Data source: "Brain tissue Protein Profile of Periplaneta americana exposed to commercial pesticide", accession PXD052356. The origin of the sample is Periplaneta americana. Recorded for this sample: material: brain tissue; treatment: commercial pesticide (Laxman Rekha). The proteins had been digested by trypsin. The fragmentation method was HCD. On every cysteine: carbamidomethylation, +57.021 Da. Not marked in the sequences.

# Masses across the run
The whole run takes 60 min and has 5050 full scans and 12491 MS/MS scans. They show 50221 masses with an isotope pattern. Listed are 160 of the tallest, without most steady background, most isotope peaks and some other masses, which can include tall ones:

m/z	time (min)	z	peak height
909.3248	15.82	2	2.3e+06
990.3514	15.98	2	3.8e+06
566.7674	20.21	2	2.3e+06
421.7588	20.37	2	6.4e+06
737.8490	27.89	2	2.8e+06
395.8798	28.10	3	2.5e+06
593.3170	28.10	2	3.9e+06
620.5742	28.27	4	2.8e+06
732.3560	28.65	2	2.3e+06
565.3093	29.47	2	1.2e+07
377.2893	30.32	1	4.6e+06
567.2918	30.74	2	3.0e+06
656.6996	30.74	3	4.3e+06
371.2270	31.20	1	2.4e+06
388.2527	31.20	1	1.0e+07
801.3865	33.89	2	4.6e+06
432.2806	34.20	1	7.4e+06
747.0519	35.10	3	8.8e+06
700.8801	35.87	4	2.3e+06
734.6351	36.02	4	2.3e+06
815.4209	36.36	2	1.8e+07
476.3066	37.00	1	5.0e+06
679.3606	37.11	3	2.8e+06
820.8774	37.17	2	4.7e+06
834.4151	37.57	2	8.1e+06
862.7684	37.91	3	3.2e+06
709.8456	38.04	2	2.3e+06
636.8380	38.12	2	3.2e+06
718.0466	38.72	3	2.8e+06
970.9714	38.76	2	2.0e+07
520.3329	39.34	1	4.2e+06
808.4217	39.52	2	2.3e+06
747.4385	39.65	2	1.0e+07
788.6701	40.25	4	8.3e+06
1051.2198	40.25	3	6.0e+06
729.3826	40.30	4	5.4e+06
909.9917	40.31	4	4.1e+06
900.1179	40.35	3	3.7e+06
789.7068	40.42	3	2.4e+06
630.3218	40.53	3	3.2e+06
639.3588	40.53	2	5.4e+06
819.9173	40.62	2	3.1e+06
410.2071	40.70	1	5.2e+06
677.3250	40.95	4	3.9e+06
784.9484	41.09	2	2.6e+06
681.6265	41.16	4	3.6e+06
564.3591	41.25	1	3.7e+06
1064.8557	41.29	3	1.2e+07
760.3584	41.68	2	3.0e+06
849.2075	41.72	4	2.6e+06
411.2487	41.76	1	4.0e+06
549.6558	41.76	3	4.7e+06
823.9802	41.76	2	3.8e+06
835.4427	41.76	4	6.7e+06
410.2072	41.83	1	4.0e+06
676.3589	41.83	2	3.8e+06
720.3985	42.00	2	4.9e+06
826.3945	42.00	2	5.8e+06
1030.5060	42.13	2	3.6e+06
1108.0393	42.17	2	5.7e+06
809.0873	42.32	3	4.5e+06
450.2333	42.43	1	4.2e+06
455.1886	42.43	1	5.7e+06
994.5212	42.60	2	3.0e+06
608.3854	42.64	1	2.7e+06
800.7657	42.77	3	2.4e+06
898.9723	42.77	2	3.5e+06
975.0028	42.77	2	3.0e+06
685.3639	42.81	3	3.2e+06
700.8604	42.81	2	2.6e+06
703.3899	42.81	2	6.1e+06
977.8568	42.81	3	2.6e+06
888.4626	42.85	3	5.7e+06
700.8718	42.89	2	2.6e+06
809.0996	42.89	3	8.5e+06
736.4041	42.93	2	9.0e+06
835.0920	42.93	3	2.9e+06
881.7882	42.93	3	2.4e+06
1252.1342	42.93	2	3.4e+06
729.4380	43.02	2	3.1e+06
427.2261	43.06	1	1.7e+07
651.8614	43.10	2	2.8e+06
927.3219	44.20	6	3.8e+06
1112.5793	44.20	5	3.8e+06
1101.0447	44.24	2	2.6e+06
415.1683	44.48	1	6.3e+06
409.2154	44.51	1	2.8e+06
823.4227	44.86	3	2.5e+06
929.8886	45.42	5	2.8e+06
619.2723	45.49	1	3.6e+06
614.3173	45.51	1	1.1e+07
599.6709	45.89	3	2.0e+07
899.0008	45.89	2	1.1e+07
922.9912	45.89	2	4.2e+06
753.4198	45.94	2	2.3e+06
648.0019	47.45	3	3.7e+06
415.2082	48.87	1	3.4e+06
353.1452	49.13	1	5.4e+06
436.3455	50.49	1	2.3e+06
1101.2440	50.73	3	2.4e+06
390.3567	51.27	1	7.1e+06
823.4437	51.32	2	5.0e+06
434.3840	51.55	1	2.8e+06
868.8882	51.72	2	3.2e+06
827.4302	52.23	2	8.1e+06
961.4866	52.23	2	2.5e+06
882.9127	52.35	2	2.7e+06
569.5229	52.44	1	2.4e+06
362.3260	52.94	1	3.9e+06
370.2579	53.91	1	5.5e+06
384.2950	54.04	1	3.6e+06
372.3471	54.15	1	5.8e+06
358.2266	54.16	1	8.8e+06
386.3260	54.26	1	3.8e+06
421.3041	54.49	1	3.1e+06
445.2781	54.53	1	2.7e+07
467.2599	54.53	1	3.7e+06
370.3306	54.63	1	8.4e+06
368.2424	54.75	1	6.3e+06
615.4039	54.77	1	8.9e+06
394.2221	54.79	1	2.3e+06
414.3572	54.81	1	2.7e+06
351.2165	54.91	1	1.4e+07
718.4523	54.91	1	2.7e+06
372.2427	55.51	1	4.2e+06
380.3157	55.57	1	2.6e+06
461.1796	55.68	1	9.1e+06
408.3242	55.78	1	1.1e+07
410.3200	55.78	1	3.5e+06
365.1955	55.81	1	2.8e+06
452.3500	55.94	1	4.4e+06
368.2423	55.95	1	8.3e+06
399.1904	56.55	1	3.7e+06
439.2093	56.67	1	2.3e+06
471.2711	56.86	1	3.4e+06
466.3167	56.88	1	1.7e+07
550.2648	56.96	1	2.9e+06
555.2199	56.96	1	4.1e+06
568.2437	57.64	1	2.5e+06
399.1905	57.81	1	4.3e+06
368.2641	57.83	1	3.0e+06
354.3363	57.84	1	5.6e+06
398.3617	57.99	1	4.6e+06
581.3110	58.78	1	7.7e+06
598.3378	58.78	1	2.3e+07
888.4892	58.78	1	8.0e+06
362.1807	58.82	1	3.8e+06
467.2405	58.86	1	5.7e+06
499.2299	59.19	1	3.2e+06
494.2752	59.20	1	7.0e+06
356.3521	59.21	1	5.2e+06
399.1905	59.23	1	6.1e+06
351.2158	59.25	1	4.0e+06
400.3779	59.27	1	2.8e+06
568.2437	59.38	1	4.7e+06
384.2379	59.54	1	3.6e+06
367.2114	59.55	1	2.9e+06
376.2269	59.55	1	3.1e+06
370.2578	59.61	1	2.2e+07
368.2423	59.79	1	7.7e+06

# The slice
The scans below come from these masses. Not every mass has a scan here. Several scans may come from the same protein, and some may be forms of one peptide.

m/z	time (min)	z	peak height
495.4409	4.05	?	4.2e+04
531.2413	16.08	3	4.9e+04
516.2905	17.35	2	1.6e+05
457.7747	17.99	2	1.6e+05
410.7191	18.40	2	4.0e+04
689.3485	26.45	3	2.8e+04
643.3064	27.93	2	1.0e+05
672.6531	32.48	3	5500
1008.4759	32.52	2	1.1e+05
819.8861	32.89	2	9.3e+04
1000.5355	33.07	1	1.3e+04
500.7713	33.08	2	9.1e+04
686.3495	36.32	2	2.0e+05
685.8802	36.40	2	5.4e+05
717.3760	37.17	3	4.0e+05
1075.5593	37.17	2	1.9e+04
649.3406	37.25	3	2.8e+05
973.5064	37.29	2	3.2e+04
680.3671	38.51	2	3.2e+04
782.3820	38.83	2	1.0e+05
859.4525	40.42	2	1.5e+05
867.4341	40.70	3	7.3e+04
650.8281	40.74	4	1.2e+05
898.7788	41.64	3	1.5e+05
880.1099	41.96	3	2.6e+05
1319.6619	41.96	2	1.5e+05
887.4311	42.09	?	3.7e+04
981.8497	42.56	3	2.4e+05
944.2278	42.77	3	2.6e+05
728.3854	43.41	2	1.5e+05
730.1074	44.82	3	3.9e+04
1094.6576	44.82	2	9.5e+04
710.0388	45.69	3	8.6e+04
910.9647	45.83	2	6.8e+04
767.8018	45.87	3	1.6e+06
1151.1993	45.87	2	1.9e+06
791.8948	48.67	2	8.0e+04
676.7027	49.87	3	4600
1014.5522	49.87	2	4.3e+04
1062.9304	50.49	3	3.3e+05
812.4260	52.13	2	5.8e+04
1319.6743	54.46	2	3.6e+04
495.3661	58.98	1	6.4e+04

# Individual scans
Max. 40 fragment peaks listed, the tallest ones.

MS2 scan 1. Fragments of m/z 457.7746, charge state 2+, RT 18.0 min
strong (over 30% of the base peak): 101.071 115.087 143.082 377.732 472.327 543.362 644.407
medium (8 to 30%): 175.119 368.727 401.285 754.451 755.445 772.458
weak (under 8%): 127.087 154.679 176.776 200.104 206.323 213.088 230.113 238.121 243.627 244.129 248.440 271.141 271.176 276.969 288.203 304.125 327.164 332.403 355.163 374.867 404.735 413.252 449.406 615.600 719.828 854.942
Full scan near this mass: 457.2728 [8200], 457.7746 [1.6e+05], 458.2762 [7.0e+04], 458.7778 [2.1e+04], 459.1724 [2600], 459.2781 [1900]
What it could be:
#1 AAQTAAILR, confident
From: Uncharacterized protein (ANN_00977, A0ABQ8TSC2)
Peak labels:
  644.407 y6
  543.362 y5
  377.732 y7-H2O++
  101.071 imm Q
  143.082 b2
  472.327 y4
  115.087 a2
  755.445 y7-NH3
  401.285 y3
  772.458 y7
  175.119 y1
  754.451 y7-H2O
  200.104 internal AQ
  288.203 y2
  244.129 internal TAA
  413.252 y8-H2O++
  355.163 b4-NH3
  271.141 b3
  271.176 y2-NH3
  230.113 internal QT

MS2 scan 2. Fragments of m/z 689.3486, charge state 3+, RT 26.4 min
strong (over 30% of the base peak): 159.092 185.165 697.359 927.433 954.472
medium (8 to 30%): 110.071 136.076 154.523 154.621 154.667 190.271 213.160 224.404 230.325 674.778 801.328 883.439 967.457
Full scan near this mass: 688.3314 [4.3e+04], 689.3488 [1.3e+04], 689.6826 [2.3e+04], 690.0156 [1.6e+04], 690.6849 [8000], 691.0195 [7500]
What it could be:
#1 IVPSHGVCYVAWGGLEHGK, tentative
From: Farnesoic acid O-methyl transferase (FAMeT, A0A1L7NT19), if the peptide is right
Peak labels:
  185.165 a2
  697.359 y7
  927.433 y17++
  159.092 imm W
  954.472 y9
  213.160 b2
  883.439 y8
  136.076 imm Y
  110.071 imm H

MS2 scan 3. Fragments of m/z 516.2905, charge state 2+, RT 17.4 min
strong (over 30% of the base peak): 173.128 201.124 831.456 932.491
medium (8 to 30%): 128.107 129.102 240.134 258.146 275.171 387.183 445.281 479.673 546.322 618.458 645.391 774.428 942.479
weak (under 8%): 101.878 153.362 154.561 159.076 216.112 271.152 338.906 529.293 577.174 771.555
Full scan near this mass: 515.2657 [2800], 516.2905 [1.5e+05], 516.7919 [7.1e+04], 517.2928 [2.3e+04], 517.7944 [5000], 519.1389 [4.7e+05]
What it could be:
#1 VTGEVTGLQK, confident
From: Bursicon (Fragments) (burs, P84118)
Peak labels:
  831.456 y8
  173.128 a2
  932.491 y9
  201.124 b2
  645.391 y6
  546.322 y5
  240.134 b3-H2O
  275.171 y2
  129.102 y1-H2O
  445.281 y4
  387.183 b4
  774.428 y7
  258.146 b3
  529.293 y5-NH3
  159.076 internal TG

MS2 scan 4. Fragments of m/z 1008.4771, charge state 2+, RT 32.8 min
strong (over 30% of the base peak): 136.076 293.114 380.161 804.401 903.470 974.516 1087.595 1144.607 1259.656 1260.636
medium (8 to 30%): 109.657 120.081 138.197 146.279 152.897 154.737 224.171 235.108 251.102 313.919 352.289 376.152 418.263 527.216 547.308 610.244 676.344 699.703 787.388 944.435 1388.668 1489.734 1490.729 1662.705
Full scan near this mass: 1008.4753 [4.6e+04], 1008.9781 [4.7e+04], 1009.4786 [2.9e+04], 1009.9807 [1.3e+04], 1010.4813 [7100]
What it could be:
#1 FSYETEN(+0.98)GIAVQEEGTIK, confident
From: Uncharacterized protein (ANN_00977, A0ABQ8TSC2)
Peak labels:
  974.516 y9
  136.076 imm Y
  1259.656 y12
  380.161 b3-H2O
  903.470 y8
  804.401 y7
  1144.607 y11
  1087.595 y10
  293.114 internal YE
  547.308 y5
  1490.729 y14 13C
  527.216 b4
  676.344 y6
  1388.668 y13
  1489.734 y14
  787.388 y7-NH3
  610.244 b5-H2O
  235.108 b2
  120.081 imm F
  251.102 internal SY
  418.263 y4

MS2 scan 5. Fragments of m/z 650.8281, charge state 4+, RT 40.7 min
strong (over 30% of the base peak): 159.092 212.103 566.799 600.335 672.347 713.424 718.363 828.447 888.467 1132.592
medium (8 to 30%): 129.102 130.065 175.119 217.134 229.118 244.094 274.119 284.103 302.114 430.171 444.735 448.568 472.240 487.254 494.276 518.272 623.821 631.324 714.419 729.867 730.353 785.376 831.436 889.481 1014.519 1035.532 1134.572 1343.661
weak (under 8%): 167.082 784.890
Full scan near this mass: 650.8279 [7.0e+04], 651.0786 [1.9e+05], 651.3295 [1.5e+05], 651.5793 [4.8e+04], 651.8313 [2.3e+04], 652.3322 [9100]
What it could be:
#1 KN(+0.98)GSVLIDWQDPNPFGISHYGVR, fairly confident
From: Farnesoic acid O-methyl transferase (FAMeT, A0A1L7NT19)
Peak labels:
  566.799 y10++
  159.092 imm W
  672.347 y12++
  828.447 b8
  600.335 b6
  1132.592 y10
  212.103 internal PN
  888.467 y8
  718.363 y6
  713.424 b7
  487.254 b5
  623.821 y11++
  785.376 y14-NH3++
  274.119 internal DW-CO
  494.276 y4
  302.114 internal DW
  729.867 y13++
  831.436 y7
  175.119 y1
  1035.532 y9
  244.094 internal QD
  631.324 y5
  430.171 internal DWQ
  444.735 y8++
  229.118 internal ID
  518.272 y9++
  448.568 y12+++
  1014.519 b9
  784.890 y14-H2O++

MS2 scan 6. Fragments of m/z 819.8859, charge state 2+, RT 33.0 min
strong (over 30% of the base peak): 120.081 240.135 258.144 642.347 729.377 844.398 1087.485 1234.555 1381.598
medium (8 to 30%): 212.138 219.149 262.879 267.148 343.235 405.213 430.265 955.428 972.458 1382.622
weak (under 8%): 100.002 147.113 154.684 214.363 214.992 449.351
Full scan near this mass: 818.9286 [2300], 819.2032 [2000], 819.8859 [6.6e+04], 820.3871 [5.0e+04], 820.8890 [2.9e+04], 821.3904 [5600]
What it could be:
#1 GTVFFDQDSPDSPVK, confident
From: Bursicon (Fragments) (burs, P84118)
Peak labels:
  240.135 b3-H2O
  1087.485 y10
  1234.555 y11
  844.398 y8
  642.347 y6
  729.377 y7
  120.081 imm F
  258.144 b3
  430.265 y4
  955.428 y9-NH3
  343.235 y3
  972.458 y9
  405.213 b4
  147.113 y1

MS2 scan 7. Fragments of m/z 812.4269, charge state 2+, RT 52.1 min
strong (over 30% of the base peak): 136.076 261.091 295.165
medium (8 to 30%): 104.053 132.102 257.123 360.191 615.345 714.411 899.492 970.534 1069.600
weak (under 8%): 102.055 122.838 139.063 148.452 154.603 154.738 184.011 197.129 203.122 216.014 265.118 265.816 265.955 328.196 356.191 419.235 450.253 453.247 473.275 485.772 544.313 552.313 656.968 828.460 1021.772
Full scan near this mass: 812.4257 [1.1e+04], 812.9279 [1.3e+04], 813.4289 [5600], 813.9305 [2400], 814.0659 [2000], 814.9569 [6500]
What it could be:
#1 VGAGAPVYLAAVMEYL, confident
From: Histone H2A (ANN_27742, A0ABQ8RV10)
Peak labels:
  136.076 imm Y
  295.165 y2
  261.091 internal ME
  970.534 b11
  615.345 internal PVYLAA
  104.053 imm M
  132.102 y1
  899.492 b10
  360.191 internal PVY
  1069.600 b12
  257.123 internal GAGA
  356.191 b5
  544.313 internal PVYLA
  328.196 a5
  473.275 internal PVYL
  102.055 imm E
  828.460 b9
  197.129 internal PV
  453.247 b6
  552.313 b7

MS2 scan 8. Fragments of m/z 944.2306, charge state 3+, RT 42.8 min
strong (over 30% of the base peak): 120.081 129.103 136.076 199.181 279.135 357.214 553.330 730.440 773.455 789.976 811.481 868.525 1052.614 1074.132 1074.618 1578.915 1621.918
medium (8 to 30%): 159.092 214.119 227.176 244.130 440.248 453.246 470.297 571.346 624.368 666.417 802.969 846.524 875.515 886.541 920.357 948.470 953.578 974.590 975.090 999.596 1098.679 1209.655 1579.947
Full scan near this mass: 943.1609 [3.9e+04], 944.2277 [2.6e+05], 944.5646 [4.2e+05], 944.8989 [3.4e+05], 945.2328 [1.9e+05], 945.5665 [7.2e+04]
What it could be:
#1 LLSGVTIAQGGVLPNIQAVLLPK(+43.01)KTEK, doubtful
#2 LLSGVTIAQGGVLPNIQAVLLPKK(+43.01)TEK, doubtful
The site of the modification is ambiguous.
From: Histone H2A (ANN_27742, A0ABQ8RV10), if the peptide is right
Peak labels for the leading candidate:
  773.455 y6
  811.481 y14++
  553.330 b6-H2O
  868.525 y7-H2O
  199.181 a2
  129.103 y1-H2O
  1074.132 y20++
  357.214 internal LSGV
  571.346 b6
  975.090 y18++ 13C
  886.541 y7
  453.246 internal PNIQ
  974.590 y18++
  227.176 b2
  470.297 b5
  666.417 b7-H2O
  244.130 internal SGV
  1098.679 y9
  214.119 internal GGV
  802.969 y14-NH3++

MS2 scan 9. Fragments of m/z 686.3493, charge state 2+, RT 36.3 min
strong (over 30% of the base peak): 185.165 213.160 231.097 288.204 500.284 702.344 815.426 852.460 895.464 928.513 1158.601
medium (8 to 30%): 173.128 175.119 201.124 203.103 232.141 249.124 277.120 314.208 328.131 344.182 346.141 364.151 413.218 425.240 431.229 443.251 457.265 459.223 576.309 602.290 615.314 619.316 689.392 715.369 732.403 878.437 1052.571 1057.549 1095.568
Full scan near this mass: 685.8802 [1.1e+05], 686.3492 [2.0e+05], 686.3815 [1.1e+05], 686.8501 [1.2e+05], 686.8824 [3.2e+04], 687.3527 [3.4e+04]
What it could be:
#1 EFSIYLTK(+43.01)DGR, fairly confident
From: Aspartate aminotransferase (GOT2, A0ABQ8SBS7)
Peak labels:
  895.464 y7
  346.141 b3-H2O
  878.437 y7-NH3
  249.124 a2
  619.316 y5
  732.403 y6
  232.141 y2
  277.120 b2
  175.119 y1
  364.151 b3
  715.369 y6-NH3
  459.223 b4-H2O
  602.290 y5-NH3

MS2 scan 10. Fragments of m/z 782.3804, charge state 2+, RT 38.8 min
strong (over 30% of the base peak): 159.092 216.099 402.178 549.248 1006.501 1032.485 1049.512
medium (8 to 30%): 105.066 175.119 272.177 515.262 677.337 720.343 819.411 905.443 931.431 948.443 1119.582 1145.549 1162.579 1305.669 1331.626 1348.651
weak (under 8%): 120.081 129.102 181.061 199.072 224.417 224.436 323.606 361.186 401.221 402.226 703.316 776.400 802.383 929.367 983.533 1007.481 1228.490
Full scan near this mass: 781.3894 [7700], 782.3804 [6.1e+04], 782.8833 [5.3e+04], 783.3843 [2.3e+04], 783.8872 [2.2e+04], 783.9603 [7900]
What it could be:
#1 SQWLTEVK(+43.01)GMADR, fairly confident
From: Aspartate aminotransferase (GOT2, A0ABQ8SBS7)
Peak labels:
  216.099 b2
  1049.512 y9
  402.178 b3
  549.248 y5
  159.092 imm W
  1032.485 y9-NH3
  175.119 y1
  720.343 y6
  1162.579 y10
  948.443 y8
  1331.626 y11-NH3
  819.411 y7
  1145.549 y10-NH3
  1348.651 y11
  515.262 b4
  931.431 y8-NH3
  802.383 y7-NH3
  361.186 y3
  703.316 y6-NH3
  199.072 b2-NH3
  401.221 internal WLT

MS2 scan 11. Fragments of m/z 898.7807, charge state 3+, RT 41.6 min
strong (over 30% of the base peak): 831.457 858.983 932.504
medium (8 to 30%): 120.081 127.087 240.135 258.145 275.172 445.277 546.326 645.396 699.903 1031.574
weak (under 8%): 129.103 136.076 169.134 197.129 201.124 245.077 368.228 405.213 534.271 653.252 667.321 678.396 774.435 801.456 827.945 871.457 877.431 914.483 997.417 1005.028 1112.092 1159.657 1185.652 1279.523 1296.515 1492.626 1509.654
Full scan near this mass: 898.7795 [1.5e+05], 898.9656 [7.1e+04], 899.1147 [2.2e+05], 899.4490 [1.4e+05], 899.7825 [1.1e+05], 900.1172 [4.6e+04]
What it could be: unknown

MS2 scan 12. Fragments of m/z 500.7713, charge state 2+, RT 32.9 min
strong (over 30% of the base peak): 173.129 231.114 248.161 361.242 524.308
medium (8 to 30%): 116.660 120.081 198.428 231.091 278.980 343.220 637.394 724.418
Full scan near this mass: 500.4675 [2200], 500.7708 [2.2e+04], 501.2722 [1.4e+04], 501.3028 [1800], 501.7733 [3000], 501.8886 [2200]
Relative to scan 9, this peptide measures about 371.16 Da lighter. Moved by the same mass: that scan's y5 to 248.161 (y2 here), y6 to 361.242 (y3 here), y7 to 524.308 (y4 here).
What it could be:
#1 EFSIYLTK, confident
From: Aspartate aminotransferase (GOT2, A0ABQ8SBS7)
Peak labels:
  524.308 y4
  248.161 y2
  361.242 y3
  637.394 y5
  724.418 y6
  120.081 imm F

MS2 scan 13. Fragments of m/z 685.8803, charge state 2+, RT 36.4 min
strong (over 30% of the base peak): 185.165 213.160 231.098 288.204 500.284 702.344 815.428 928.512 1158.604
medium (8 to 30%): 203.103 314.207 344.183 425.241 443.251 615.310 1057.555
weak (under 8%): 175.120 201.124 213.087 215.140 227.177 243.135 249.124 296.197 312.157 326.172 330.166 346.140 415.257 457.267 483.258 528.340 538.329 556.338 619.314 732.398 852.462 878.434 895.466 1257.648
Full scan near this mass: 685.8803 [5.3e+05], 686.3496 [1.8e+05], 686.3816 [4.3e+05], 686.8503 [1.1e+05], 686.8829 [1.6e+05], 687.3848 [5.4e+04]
What it could be:
#1 IVTEILSDPDLR, confident
From: Aspartate aminotransferase (GOT2, A0ABQ8SBS7)
Peak labels:
  500.284 y4
  815.428 y7
  288.204 y2
  1158.604 y10
  185.165 a2
  702.344 y6
  928.512 y8
  231.098 internal TE
  213.160 b2
  443.251 b4
  344.183 internal TEI
  425.241 b4-H2O
  1057.555 y9
  615.310 y5
  314.207 b3
  203.103 internal TE-CO
  457.267 internal TEIL
  175.120 y1
  556.338 b5
  296.197 b3-H2O
  538.329 b5-H2O
  330.166 internal VTE
  227.177 internal IL
  201.124 internal VT
  415.257 a4
  312.157 internal VTE-H2O
  528.340 a5
  483.258 y4-NH3
  243.135 internal EI
  213.087 internal DP
  215.140 internal EI-CO
  326.172 internal PDL

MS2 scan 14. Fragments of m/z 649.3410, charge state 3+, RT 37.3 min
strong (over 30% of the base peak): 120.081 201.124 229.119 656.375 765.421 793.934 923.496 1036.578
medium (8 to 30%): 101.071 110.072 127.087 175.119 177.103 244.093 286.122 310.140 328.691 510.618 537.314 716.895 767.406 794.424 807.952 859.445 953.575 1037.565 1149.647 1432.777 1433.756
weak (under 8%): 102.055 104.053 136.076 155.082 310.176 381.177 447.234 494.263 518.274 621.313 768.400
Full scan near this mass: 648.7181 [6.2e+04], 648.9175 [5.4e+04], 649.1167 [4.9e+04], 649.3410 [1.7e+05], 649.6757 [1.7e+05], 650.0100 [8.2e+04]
What it could be:
#1 VEMGPPDAILGVTEAYKR, confident
From: Aspartate aminotransferase (GOT2, A0ABQ8SBS7)
Peak labels:
  765.421 y14++
  229.119 b2
  201.124 a2
  923.496 y8
  1036.578 y9
  793.934 y15++
  767.406 y6
  1432.777 y13
  716.895 y13++
  859.445 y16++
  537.314 y4
  175.119 y1
  127.087 internal GP-CO
  286.122 internal MGP
  310.140 internal PPD
  494.263 internal PPDAI
  104.053 imm M
  102.055 imm E
  136.076 imm Y
  381.177 internal PPDA
  155.082 internal GP

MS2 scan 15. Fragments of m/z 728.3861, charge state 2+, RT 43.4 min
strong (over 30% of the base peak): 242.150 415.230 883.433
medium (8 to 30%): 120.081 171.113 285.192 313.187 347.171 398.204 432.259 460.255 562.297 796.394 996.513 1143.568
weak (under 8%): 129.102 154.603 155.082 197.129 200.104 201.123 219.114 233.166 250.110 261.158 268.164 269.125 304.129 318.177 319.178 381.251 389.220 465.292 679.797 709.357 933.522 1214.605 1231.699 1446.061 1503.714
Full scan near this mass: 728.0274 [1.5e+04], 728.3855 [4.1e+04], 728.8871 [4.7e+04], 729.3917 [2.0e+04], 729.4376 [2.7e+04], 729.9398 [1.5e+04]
What it could be:
#1 LGAAFLSSFFPGNK, confident
From: Aspartate aminotransferase (GOT2, A0ABQ8SBS7)
Peak labels:
  415.230 y4
  242.150 b3
  883.433 y8
  171.113 b2
  996.513 y9
  313.187 b4
  432.259 a5
  120.081 imm F
  460.255 b5
  285.192 a4
  796.394 y7
  347.171 internal GAAF
  398.204 y4-NH3
  562.297 y5
  200.104 internal GAA
  261.158 y2
  201.123 internal LS
  318.177 y3
  129.102 y1-H2O
  219.114 internal AF
  269.125 internal PGN
  155.082 internal PG

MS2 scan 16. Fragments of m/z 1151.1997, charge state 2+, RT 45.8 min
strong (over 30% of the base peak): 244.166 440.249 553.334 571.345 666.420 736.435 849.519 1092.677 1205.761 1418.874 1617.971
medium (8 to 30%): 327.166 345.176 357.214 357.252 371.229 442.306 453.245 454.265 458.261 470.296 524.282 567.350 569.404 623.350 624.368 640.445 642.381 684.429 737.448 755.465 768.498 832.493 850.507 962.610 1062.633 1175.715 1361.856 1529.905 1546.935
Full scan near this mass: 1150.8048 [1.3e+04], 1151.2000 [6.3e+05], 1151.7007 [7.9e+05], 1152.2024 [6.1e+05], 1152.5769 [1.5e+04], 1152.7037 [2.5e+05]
What it could be:
#1 LLSGVTIAQGGVLPNIQAVLLPK, confident
From: Histone H2A (ANN_27742, A0ABQ8RV10)
Peak labels:
  1092.677 y10
  244.166 y2
  1418.874 y14
  1617.971 y16
  553.334 b6-H2O
  1205.761 y11
  571.345 b6
  666.420 b7-H2O
  623.350 internal PNIQAV
  1546.935 y15
  1361.856 y13
  357.214 internal LSGV
  453.245 internal PNIQ
  357.252 y3
  684.429 b7
  442.306 a5
  1529.905 y15-NH3
  524.282 internal PNIQA
  755.465 b8
  371.229 b4
  470.296 b5
  345.176 internal SGVT
  640.445 y6
  768.498 y7
  569.404 y5

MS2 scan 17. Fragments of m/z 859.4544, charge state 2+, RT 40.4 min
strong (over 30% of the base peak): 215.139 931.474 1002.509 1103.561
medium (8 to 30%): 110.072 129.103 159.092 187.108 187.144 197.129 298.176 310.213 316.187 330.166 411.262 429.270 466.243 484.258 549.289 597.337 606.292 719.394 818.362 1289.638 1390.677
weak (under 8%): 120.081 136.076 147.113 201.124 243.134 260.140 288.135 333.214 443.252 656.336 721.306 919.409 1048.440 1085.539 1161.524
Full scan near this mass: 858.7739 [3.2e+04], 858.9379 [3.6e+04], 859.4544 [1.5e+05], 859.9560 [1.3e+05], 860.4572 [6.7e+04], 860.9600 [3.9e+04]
What it could be:
#1 ITLTWTAPDGLSESVK, confident
From: Reelin domain-containing protein (ANN_20029, A0ABQ8SBW2)
Peak labels:
  931.474 y9
  1103.561 y11
  1002.509 y10
  215.139 b2
  1289.638 y12
  187.108 internal SV
  1390.677 y13
  719.394 y7
  310.213 b3-H2O
  197.129 b2-H2O
  549.289 y5
  187.144 a2
  159.092 imm W
  411.262 b4-H2O
  330.166 internal LSE
  316.187 y3-NH3
  429.270 b4
  597.337 b5-H2O
  129.103 y1-H2O
  466.243 y9++
  288.135 internal TW
  260.140 internal TW-CO
  147.113 y1
  201.124 internal LS
  333.214 y3
  1085.539 y11-H2O

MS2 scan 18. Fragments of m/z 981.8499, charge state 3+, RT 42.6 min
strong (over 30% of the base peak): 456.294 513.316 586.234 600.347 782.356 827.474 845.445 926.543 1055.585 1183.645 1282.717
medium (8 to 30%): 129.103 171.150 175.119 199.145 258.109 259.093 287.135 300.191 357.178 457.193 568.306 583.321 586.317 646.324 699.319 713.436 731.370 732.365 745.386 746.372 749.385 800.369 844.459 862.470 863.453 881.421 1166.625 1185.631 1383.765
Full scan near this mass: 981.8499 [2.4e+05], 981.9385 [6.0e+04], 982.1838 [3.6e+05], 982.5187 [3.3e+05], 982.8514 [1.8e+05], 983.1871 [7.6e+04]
What it could be:
#1 VVTANTYLPTEEELTVQEVNLSGPALR, confident
From: NADH dehydrogenase [ubiquinone] 1 alpha subcomplex subunit 8 (ANN_20745, A0ABQ8SDF9)
Peak labels:
  513.316 y5
  600.347 y6
  1183.645 y11
  827.474 y8
  1055.585 y10
  926.543 y9
  845.445 b8-NH3
  456.294 y4
  586.234 internal PTEEE
  1282.717 y12
  862.470 b8
  175.119 y1
  713.436 y7
  844.459 b8-H2O
  699.319 internal PTEEEL
  1383.765 y13
  1166.625 y11-NH3
  457.193 internal PTEE
  199.145 b2
  171.150 a2
  732.365 b7-NH3
  731.370 b7-H2O
  583.321 y6-NH3
  749.385 b7
  258.109 internal QE
  357.178 internal VQE
  300.191 b3
  568.306 b6-H2O
  586.317 b6
  259.093 internal EE
  287.135 internal TAN

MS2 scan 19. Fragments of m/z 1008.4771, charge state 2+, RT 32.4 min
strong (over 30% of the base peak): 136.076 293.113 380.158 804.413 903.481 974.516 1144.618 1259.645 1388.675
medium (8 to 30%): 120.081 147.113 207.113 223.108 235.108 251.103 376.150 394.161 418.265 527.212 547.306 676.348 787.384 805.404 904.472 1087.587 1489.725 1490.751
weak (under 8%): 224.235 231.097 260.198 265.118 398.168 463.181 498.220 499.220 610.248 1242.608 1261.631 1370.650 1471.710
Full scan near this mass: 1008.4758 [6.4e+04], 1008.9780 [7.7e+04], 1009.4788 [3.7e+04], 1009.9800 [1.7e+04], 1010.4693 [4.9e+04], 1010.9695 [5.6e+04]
The same precursor as scan 4 and at about the same time. Shared peaks include that scan's y7, y8, y9, y10, y11, y12, y13 and y14.
What it could be:
#1 FSYETEN(+0.98)GIAVQEEGTIK, confident
From: Uncharacterized protein (ANN_00977, A0ABQ8TSC2)
Peak labels:
  136.076 imm Y
  974.516 y9
  1259.645 y12
  1144.618 y11
  1388.675 y13
  804.413 y7
  293.113 internal YE
  903.481 y8
  380.158 b3-H2O
  1489.725 y14
  676.348 y6
  418.265 y4
  120.081 imm F
  527.212 b4
  1087.587 y10
  235.108 b2
  547.306 y5
  251.103 internal SY
  223.108 internal SY-CO
  147.113 y1
  787.384 y7-NH3
  376.150 internal YET-H2O
  207.113 a2
  394.161 internal YET
  1242.608 y12-NH3
  1471.710 y14-H2O
  398.168 b3
  610.248 b5-H2O
  260.198 y2
  499.220 a4
  265.118 internal YE-CO
  231.097 internal ET

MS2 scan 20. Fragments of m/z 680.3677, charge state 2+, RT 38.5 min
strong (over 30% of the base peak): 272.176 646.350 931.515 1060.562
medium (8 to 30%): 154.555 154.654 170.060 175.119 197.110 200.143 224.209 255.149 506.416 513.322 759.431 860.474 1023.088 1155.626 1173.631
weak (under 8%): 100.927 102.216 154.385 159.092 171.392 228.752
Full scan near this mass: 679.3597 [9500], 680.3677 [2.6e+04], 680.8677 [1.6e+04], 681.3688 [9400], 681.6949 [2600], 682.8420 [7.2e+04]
What it could be:
#1 WIEATITALGER, confident
From: Spectrin beta chain (ANN_12078, A0ABQ8T6V6)
Peak labels:
  1060.562 y10
  272.176 a2
  931.515 y9
  646.350 y6
  759.431 y7
  860.474 y8
  1173.631 y11
  1155.626 y11-H2O
  175.119 y1
  159.092 imm W

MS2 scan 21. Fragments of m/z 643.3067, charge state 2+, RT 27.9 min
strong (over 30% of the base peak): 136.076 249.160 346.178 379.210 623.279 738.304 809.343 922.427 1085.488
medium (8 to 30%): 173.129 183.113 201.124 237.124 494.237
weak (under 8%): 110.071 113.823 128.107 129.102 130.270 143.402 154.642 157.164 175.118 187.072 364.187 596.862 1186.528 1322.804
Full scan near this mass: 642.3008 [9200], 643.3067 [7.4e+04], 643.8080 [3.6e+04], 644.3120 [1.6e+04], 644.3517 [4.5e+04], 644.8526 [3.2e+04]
What it could be:
#1 VTYIADEN(+0.98)GFR, confident
From: Uncharacterized protein (ANN_00977, A0ABQ8TSC2)
Peak labels:
  809.343 y7
  136.076 imm Y
  379.210 y3
  922.427 y8
  623.279 y5
  346.178 b3-H2O
  1085.488 y9
  738.304 y6
  173.129 a2
  201.124 b2
  494.237 y4
  183.113 b2-H2O
  1186.528 y10
  364.187 b3
  187.072 internal AD
  175.118 y1

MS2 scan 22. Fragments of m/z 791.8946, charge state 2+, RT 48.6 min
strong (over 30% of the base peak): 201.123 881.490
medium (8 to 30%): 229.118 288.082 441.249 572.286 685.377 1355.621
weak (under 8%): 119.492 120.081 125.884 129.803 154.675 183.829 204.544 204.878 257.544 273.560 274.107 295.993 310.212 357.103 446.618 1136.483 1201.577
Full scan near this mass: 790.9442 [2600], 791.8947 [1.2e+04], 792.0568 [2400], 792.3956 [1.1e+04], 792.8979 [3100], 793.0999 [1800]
What it could be:
#1 DIDGDSVPVLMFFK, fairly confident
From: Serine/threonine-protein kinase ATR (ANN_20449, A0ABQ8SD44)
Peak labels:
  201.123 a2
  881.490 y7
  441.249 y3
  229.118 b2
  685.377 y5
  572.286 y4
  288.082 internal DGD
  310.212 internal PVL
  120.081 imm F

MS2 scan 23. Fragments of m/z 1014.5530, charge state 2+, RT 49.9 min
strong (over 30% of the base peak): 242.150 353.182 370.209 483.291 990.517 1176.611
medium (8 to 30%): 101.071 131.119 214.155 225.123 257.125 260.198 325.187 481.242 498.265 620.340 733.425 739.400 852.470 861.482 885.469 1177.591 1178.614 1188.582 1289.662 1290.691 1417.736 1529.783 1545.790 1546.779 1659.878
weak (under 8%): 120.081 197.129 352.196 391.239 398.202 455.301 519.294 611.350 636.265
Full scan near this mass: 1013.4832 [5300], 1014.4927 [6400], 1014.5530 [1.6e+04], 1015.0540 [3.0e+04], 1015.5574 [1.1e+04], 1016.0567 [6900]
What it could be:
#1 IQQIQQIWEQLTQMLK, confident
From: Spectrin beta chain (ANN_12078, A0ABQ8T6V6)
Peak labels:
  370.209 b3
  242.150 b2
  1176.611 y9
  353.182 b3-NH3
  990.517 y8
  483.291 b4
  257.125 internal QQ
  620.340 y5
  214.155 a2
  861.482 y7
  1545.790 y12
  225.123 b2-NH3
  1417.736 y11
  101.071 imm Q
  739.400 b6
  733.425 y6
  498.265 internal QQIQ
  885.469 y14-NH3++
  260.198 y2
  352.196 b3-H2O
  611.350 b5
  391.239 y3
  519.294 y4

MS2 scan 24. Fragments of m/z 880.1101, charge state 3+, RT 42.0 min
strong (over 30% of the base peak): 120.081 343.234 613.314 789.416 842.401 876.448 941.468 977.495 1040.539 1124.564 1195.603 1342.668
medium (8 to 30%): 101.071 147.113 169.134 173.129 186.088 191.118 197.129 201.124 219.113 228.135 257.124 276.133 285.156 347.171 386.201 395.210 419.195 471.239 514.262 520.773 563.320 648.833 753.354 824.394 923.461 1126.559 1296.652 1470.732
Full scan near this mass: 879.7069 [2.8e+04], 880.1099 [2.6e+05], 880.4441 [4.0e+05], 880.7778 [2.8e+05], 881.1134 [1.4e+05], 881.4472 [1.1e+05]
What it could be:
#1 SLGQQGEAAVVQGAFAFTSPEGYPVK, confident
From: Uncharacterized protein (ANN_00977, A0ABQ8TSC2)
Peak labels:
  343.234 y3
  120.081 imm F
  1124.564 y10
  789.416 y7
  977.495 y9
  876.448 y8
  941.468 b10
  1195.603 y11
  842.401 b9
  1342.668 y12
  1040.539 b11
  228.135 internal VQ
  147.113 y1
  186.088 internal GQ
  563.320 y5
  285.156 internal VQG
  1470.732 y14
  219.113 internal AF
  1296.652 b14
  824.394 b9-H2O
  201.124 b2
  923.461 b10-H2O
  257.124 internal QQ
  101.071 imm Q
  173.129 a2
  191.118 internal AF-CO
  514.262 b5
  276.133 internal GAF
  169.134 internal PV-CO
  753.354 b8-H2O
  395.210 y7++
  386.201 b4
  197.129 internal PV
  347.171 internal GAFA

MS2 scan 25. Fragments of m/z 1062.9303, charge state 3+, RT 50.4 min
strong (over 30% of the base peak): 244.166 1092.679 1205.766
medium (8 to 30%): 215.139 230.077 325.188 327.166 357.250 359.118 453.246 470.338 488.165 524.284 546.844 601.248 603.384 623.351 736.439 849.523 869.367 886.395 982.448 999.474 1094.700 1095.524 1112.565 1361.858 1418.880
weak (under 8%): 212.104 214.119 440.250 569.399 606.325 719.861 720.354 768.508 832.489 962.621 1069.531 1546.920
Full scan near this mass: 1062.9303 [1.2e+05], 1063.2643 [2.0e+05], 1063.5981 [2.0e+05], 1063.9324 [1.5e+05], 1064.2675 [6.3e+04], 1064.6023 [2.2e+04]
Against scan 16, the neutral mass is about 885.38 Da heavier. Shared peaks include that scan's y3, y5, y7, y10, y11, y13, y14 and y15.
What it could be:
#1 NDEELNK(+43.01)LLSGVTIAQGGVLPNIQAVLLPK, fairly confident
From: Histone H2A (ANN_27742, A0ABQ8RV10)
Peak labels:
  1092.679 y10
  1205.766 y11
  244.166 y2
  1418.880 y14
  546.844 y10++
  886.395 b7
  623.351 internal PNIQAV
  869.367 b7-NH3
  357.250 y3
  999.474 b8
  488.165 b4
  1361.858 y13
  1095.524 b9-NH3
  1112.565 b9
  982.448 b8-NH3
  215.139 internal TI
  453.246 internal PNIQ
  230.077 b2
  524.284 internal PNIQA
  603.384 y11++
  325.188 internal LPN
  359.118 b3
  601.248 b5
  470.338 y4
  720.354 b13-NH3++
  212.104 internal PN
  768.508 y7
  1546.920 y15
  569.399 y5
  719.861 b13-H2O++
  214.119 internal GGV

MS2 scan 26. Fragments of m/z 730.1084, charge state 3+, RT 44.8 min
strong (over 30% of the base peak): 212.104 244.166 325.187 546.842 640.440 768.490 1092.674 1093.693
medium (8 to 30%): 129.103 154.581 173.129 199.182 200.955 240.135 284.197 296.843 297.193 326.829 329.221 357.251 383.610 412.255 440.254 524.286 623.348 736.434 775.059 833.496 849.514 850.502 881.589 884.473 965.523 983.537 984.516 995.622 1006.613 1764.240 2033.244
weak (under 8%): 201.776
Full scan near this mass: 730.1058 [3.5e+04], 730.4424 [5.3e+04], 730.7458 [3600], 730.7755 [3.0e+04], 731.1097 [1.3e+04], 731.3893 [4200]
Relative to scan 16, this peptide measures about 113.08 Da lighter. Shared peaks include that scan's y2, y3, y6, y7 and y10.
What it could be:
#1 LSGVTIAQGGVLPNIQAVLLPK, fairly confident
From: Histone H2A (ANN_27742, A0ABQ8RV10)
Peak labels:
  1092.674 y10
  244.166 y2
  546.842 y10++
  212.104 internal PN
  768.490 y7
  640.440 y6
  325.187 internal LPN
  881.589 y8
  357.251 y3
  983.537 b11
  623.348 internal PNIQAV
  240.135 b3-H2O
  440.254 b5-H2O
  129.103 y1-H2O
  412.255 internal IQAV
  284.197 internal AVL
  965.523 b11-H2O
  995.622 y9
  884.473 b10
  173.129 a2

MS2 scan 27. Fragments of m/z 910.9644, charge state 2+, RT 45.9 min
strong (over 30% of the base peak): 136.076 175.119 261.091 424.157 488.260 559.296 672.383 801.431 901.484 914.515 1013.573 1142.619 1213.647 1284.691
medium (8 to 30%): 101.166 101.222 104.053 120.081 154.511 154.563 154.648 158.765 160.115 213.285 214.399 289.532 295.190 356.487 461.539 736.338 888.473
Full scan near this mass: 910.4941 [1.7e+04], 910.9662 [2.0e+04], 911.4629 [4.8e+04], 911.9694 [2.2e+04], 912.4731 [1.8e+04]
What it could be:
#1 MEYLAAEVLELAGNAAR, confident
From: Histone H2A (ANN_27742, A0ABQ8RV10)
Peak labels:
  1213.647 y12
  261.091 b2
  1284.691 y13
  801.431 y8
  1013.573 y10
  1142.619 y11
  424.157 b3
  914.515 y9
  672.383 y7
  175.119 y1
  559.296 y6
  488.260 y5
  136.076 imm Y
  104.053 imm M

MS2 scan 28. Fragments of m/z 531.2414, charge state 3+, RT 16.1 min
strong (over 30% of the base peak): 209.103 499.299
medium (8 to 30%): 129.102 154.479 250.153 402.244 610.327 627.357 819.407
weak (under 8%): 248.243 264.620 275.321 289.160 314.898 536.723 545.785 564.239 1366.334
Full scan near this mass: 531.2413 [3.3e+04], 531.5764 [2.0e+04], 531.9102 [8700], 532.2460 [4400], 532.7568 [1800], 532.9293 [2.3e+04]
What it could be:
#1 AHPEENDGDQPLNR, fairly confident
From: Uncharacterized protein (ANN_00977, A0ABQ8TSC2)
Peak labels:
  499.299 y4
  209.103 b2
  250.153 y4++
  610.327 y5-NH3
  627.357 y5
  402.244 y3
  564.239 b5
  289.160 y2

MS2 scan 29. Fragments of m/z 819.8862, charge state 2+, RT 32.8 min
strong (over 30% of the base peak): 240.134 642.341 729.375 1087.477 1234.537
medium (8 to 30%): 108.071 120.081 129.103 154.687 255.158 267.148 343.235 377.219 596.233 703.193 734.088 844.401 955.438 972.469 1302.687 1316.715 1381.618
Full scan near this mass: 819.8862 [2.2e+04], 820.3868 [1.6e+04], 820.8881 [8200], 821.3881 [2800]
Same precursor as scan 6 and at about the same time. Recurring here: scan 6's y3, y6, y7, y8, y9, y10 and y11.
What it could be:
#1 GTVFFDQDSPDSPVK, confident
From: Bursicon (Fragments) (burs, P84118)
Peak labels:
  240.134 b3-H2O
  1234.537 y11
  1087.477 y10
  729.375 y7
  642.341 y6
  1381.618 y12
  844.401 y8
  129.103 y1-H2O
  120.081 imm F
  972.469 y9
  955.438 y9-NH3
  343.235 y3

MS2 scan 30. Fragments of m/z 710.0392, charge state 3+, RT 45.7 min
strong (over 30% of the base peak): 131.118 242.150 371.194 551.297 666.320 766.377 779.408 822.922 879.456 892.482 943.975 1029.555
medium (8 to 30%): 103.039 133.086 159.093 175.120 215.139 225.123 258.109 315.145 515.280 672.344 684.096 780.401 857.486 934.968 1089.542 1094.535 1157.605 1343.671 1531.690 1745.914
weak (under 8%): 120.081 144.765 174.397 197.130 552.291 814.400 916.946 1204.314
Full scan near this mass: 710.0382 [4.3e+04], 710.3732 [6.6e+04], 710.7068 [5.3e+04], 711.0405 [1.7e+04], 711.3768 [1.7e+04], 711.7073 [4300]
What it could be:
#1 LQEILGMWQHLIDAAAYR, confident
From: Spectrin beta chain (ANN_12078, A0ABQ8T6V6)
Peak labels:
  242.150 b2
  1029.555 y9
  779.408 y7
  766.377 y13++
  822.922 y14++
  551.297 y5
  371.194 b3
  892.482 y8
  666.320 y6
  879.456 y15++
  943.975 y16++
  225.123 b2-NH3
  515.280 y9++
  1343.671 y11
  1157.605 y10
  672.344 y11++
  934.968 y16-H2O++
  175.120 y1
  315.145 internal WQ
  159.093 imm W
  258.109 internal QE
  780.401 b13-H2O++
  814.400 y14-NH3++

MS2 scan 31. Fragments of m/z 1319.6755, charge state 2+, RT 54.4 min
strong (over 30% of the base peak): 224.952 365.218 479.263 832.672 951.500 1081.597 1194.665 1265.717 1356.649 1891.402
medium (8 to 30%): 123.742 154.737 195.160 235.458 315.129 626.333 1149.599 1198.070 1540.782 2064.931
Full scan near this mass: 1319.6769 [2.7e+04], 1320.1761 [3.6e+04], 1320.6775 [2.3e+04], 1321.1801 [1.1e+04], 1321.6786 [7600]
What it could be: unknown

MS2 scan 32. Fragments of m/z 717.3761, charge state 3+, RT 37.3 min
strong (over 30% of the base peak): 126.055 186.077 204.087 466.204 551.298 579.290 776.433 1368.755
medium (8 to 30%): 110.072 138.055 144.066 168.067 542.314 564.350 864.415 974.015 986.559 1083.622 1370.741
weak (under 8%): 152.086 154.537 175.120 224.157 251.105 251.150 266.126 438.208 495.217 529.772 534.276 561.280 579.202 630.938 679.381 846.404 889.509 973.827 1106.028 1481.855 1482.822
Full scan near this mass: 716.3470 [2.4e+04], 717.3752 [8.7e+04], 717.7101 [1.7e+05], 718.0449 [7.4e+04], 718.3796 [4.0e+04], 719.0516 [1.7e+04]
What it could be:
#1 AEGAHLPTSPPIPDYILR + O-linked sugar of composition HexNAc1 (+203.079 Da) (site open), fairly confident
From: Uncharacterized protein (ANN_00977, A0ABQ8TSC2)
Peak labels:
  1368.755 y12
  579.290 b6
  204.087 oxonium HexNAc
  186.077 oxonium HexNAc-H2O
  776.433 y6
  466.204 b5
  551.298 a6
  138.055 oxonium HexNAc fragment
  144.066 oxonium HexNAc fragment
  974.015 Y0++
  1083.622 y9
  564.350 y4
  986.559 y8
  864.415 b9
  110.072 imm H
  542.314 y9++
  168.067 oxonium HexNAc-2H2O
  1481.855 y13
  529.772 b11++
  175.120 y1
  251.150 internal HL
  846.404 b9-H2O
  438.208 a5
  561.280 b6-H2O
  266.126 internal GAH
  679.381 y5
  889.509 y7

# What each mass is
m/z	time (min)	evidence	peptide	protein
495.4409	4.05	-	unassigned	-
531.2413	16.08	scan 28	AHPEENDGDQPLNR	Uncharacterized protein (A0ABQ8TSC2)
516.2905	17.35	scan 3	VTGEVTGLQK	burs
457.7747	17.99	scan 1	AAQTAAILR	Uncharacterized protein (A0ABQ8TSC2)
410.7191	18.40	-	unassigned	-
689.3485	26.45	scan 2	IVPSHGVCYVAWGGLEHGK (uncertain)	FAMeT, if the peptide is right
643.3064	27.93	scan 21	VTYIADEN(+0.98)GFR	Uncharacterized protein (A0ABQ8TSC2)
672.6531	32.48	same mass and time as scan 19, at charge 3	FSYETEN(+0.98)GIAVQEEGTIK	Uncharacterized protein (A0ABQ8TSC2)
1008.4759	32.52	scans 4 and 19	FSYETEN(+0.98)GIAVQEEGTIK	Uncharacterized protein (A0ABQ8TSC2)
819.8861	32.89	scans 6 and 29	GTVFFDQDSPDSPVK	burs
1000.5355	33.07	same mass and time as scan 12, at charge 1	EFSIYLTK	GOT2
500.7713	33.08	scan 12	EFSIYLTK	GOT2
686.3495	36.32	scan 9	EFSIYLTK(+43.01)DGR	GOT2
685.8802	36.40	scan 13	IVTEILSDPDLR	GOT2
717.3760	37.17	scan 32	AEGAHLPTSPPIPDYILR plus O-linked sugar of composition HexNAc1 (+203.079 Da), site not determined	Uncharacterized protein (A0ABQ8TSC2)
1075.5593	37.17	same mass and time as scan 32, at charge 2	AEGAHLPTSPPIPDYILR with O-linked sugar of composition HexNAc1 (+203.079 Da) (unlocalised)	Uncharacterized protein (A0ABQ8TSC2)
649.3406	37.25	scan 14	VEMGPPDAILGVTEAYKR	GOT2
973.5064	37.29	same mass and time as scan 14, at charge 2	VEMGPPDAILGVTEAYKR	GOT2
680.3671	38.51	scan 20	WIEATITALGER	Spectrin beta chain (A0ABQ8T6V6)
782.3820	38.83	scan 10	SQWLTEVK(+43.01)GMADR	GOT2
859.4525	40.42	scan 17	ITLTWTAPDGLSESVK	Reelin domain-containing protein (A0ABQ8SBW2)
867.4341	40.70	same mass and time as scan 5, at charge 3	KN(+0.98)GSVLIDWQDPNPFGISHYGVR	FAMeT
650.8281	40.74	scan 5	KN(+0.98)GSVLIDWQDPNPFGISHYGVR	FAMeT
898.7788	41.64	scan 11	unassigned	-
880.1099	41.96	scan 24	SLGQQGEAAVVQGAFAFTSPEGYPVK	Uncharacterized protein (A0ABQ8TSC2)
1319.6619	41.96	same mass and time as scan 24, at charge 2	SLGQQGEAAVVQGAFAFTSPEGYPVK	Uncharacterized protein (A0ABQ8TSC2)
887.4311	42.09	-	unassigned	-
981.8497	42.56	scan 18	VVTANTYLPTEEELTVQEVNLSGPALR	NADH dehydrogenase [ubiquinone] 1 alpha subcomplex subunit 8 (A0ABQ8SDF9)
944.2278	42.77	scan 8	LLSGVTIAQGGVLPNIQAVLLPK(+43.01)KTEK (only a guess)	Histone H2A (A0ABQ8RV10), if the peptide is right
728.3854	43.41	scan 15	LGAAFLSSFFPGNK	GOT2
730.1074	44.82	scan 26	LSGVTIAQGGVLPNIQAVLLPK	Histone H2A (A0ABQ8RV10)
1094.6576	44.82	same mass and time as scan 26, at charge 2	LSGVTIAQGGVLPNIQAVLLPK	Histone H2A (A0ABQ8RV10)
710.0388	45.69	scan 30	LQEILGMWQHLIDAAAYR	Spectrin beta chain (A0ABQ8T6V6)
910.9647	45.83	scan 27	MEYLAAEVLELAGNAAR	Histone H2A (A0ABQ8RV10)
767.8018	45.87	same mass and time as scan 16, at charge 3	LLSGVTIAQGGVLPNIQAVLLPK	Histone H2A (A0ABQ8RV10)
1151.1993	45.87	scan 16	LLSGVTIAQGGVLPNIQAVLLPK	Histone H2A (A0ABQ8RV10)
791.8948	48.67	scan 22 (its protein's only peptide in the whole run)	DIDGDSVPVLMFFK	Serine/threonine-protein kinase ATR (A0ABQ8SD44) (rests on one peptide)
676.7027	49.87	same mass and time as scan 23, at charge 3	IQQIQQIWEQLTQMLK	Spectrin beta chain (A0ABQ8T6V6)
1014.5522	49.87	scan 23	IQQIQQIWEQLTQMLK	Spectrin beta chain (A0ABQ8T6V6)
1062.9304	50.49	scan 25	NDEELNK(+43.01)LLSGVTIAQGGVLPNIQAVLLPK	Histone H2A (A0ABQ8RV10)
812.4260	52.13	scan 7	VGAGAPVYLAAVMEYL	Histone H2A (A0ABQ8RV10)
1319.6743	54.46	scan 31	unassigned	-
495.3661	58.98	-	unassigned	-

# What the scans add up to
- Scans 1, 4, 19, 21, 24, 28 and 32: 6 peptides of Uncharacterized protein (ANN_00977, A0ABQ8TSC2). These scans cover residues 56-64, 77-149 and 156-169 of its 181 residues.
- Scans 3, 6 and 29: 2 peptides of Bursicon (Fragments) (burs, P84118). These scans cover residues 1-25 of its 81 residues.
- Scans 7, 16, 25, 26 and 27: 5 peptides of Histone H2A (ANN_27742, A0ABQ8RV10). These scans cover residues 43-71 and 89-118 of its 124 residues. Scan 8 may belong here too.
- Scans 9, 10, 12, 13, 14 and 15: 6 peptides of Aspartate aminotransferase (GOT2, A0ABQ8SBS7). These scans cover residues 6-23, 110-123, 296-320 and 367-377 of its 400 residues.
- Scans 20, 23 and 30: 3 peptides of Spectrin beta chain (ANN_12078, A0ABQ8T6V6). These scans cover residues 277-288, 756-773 and 1074-1089 of its 2612 residues.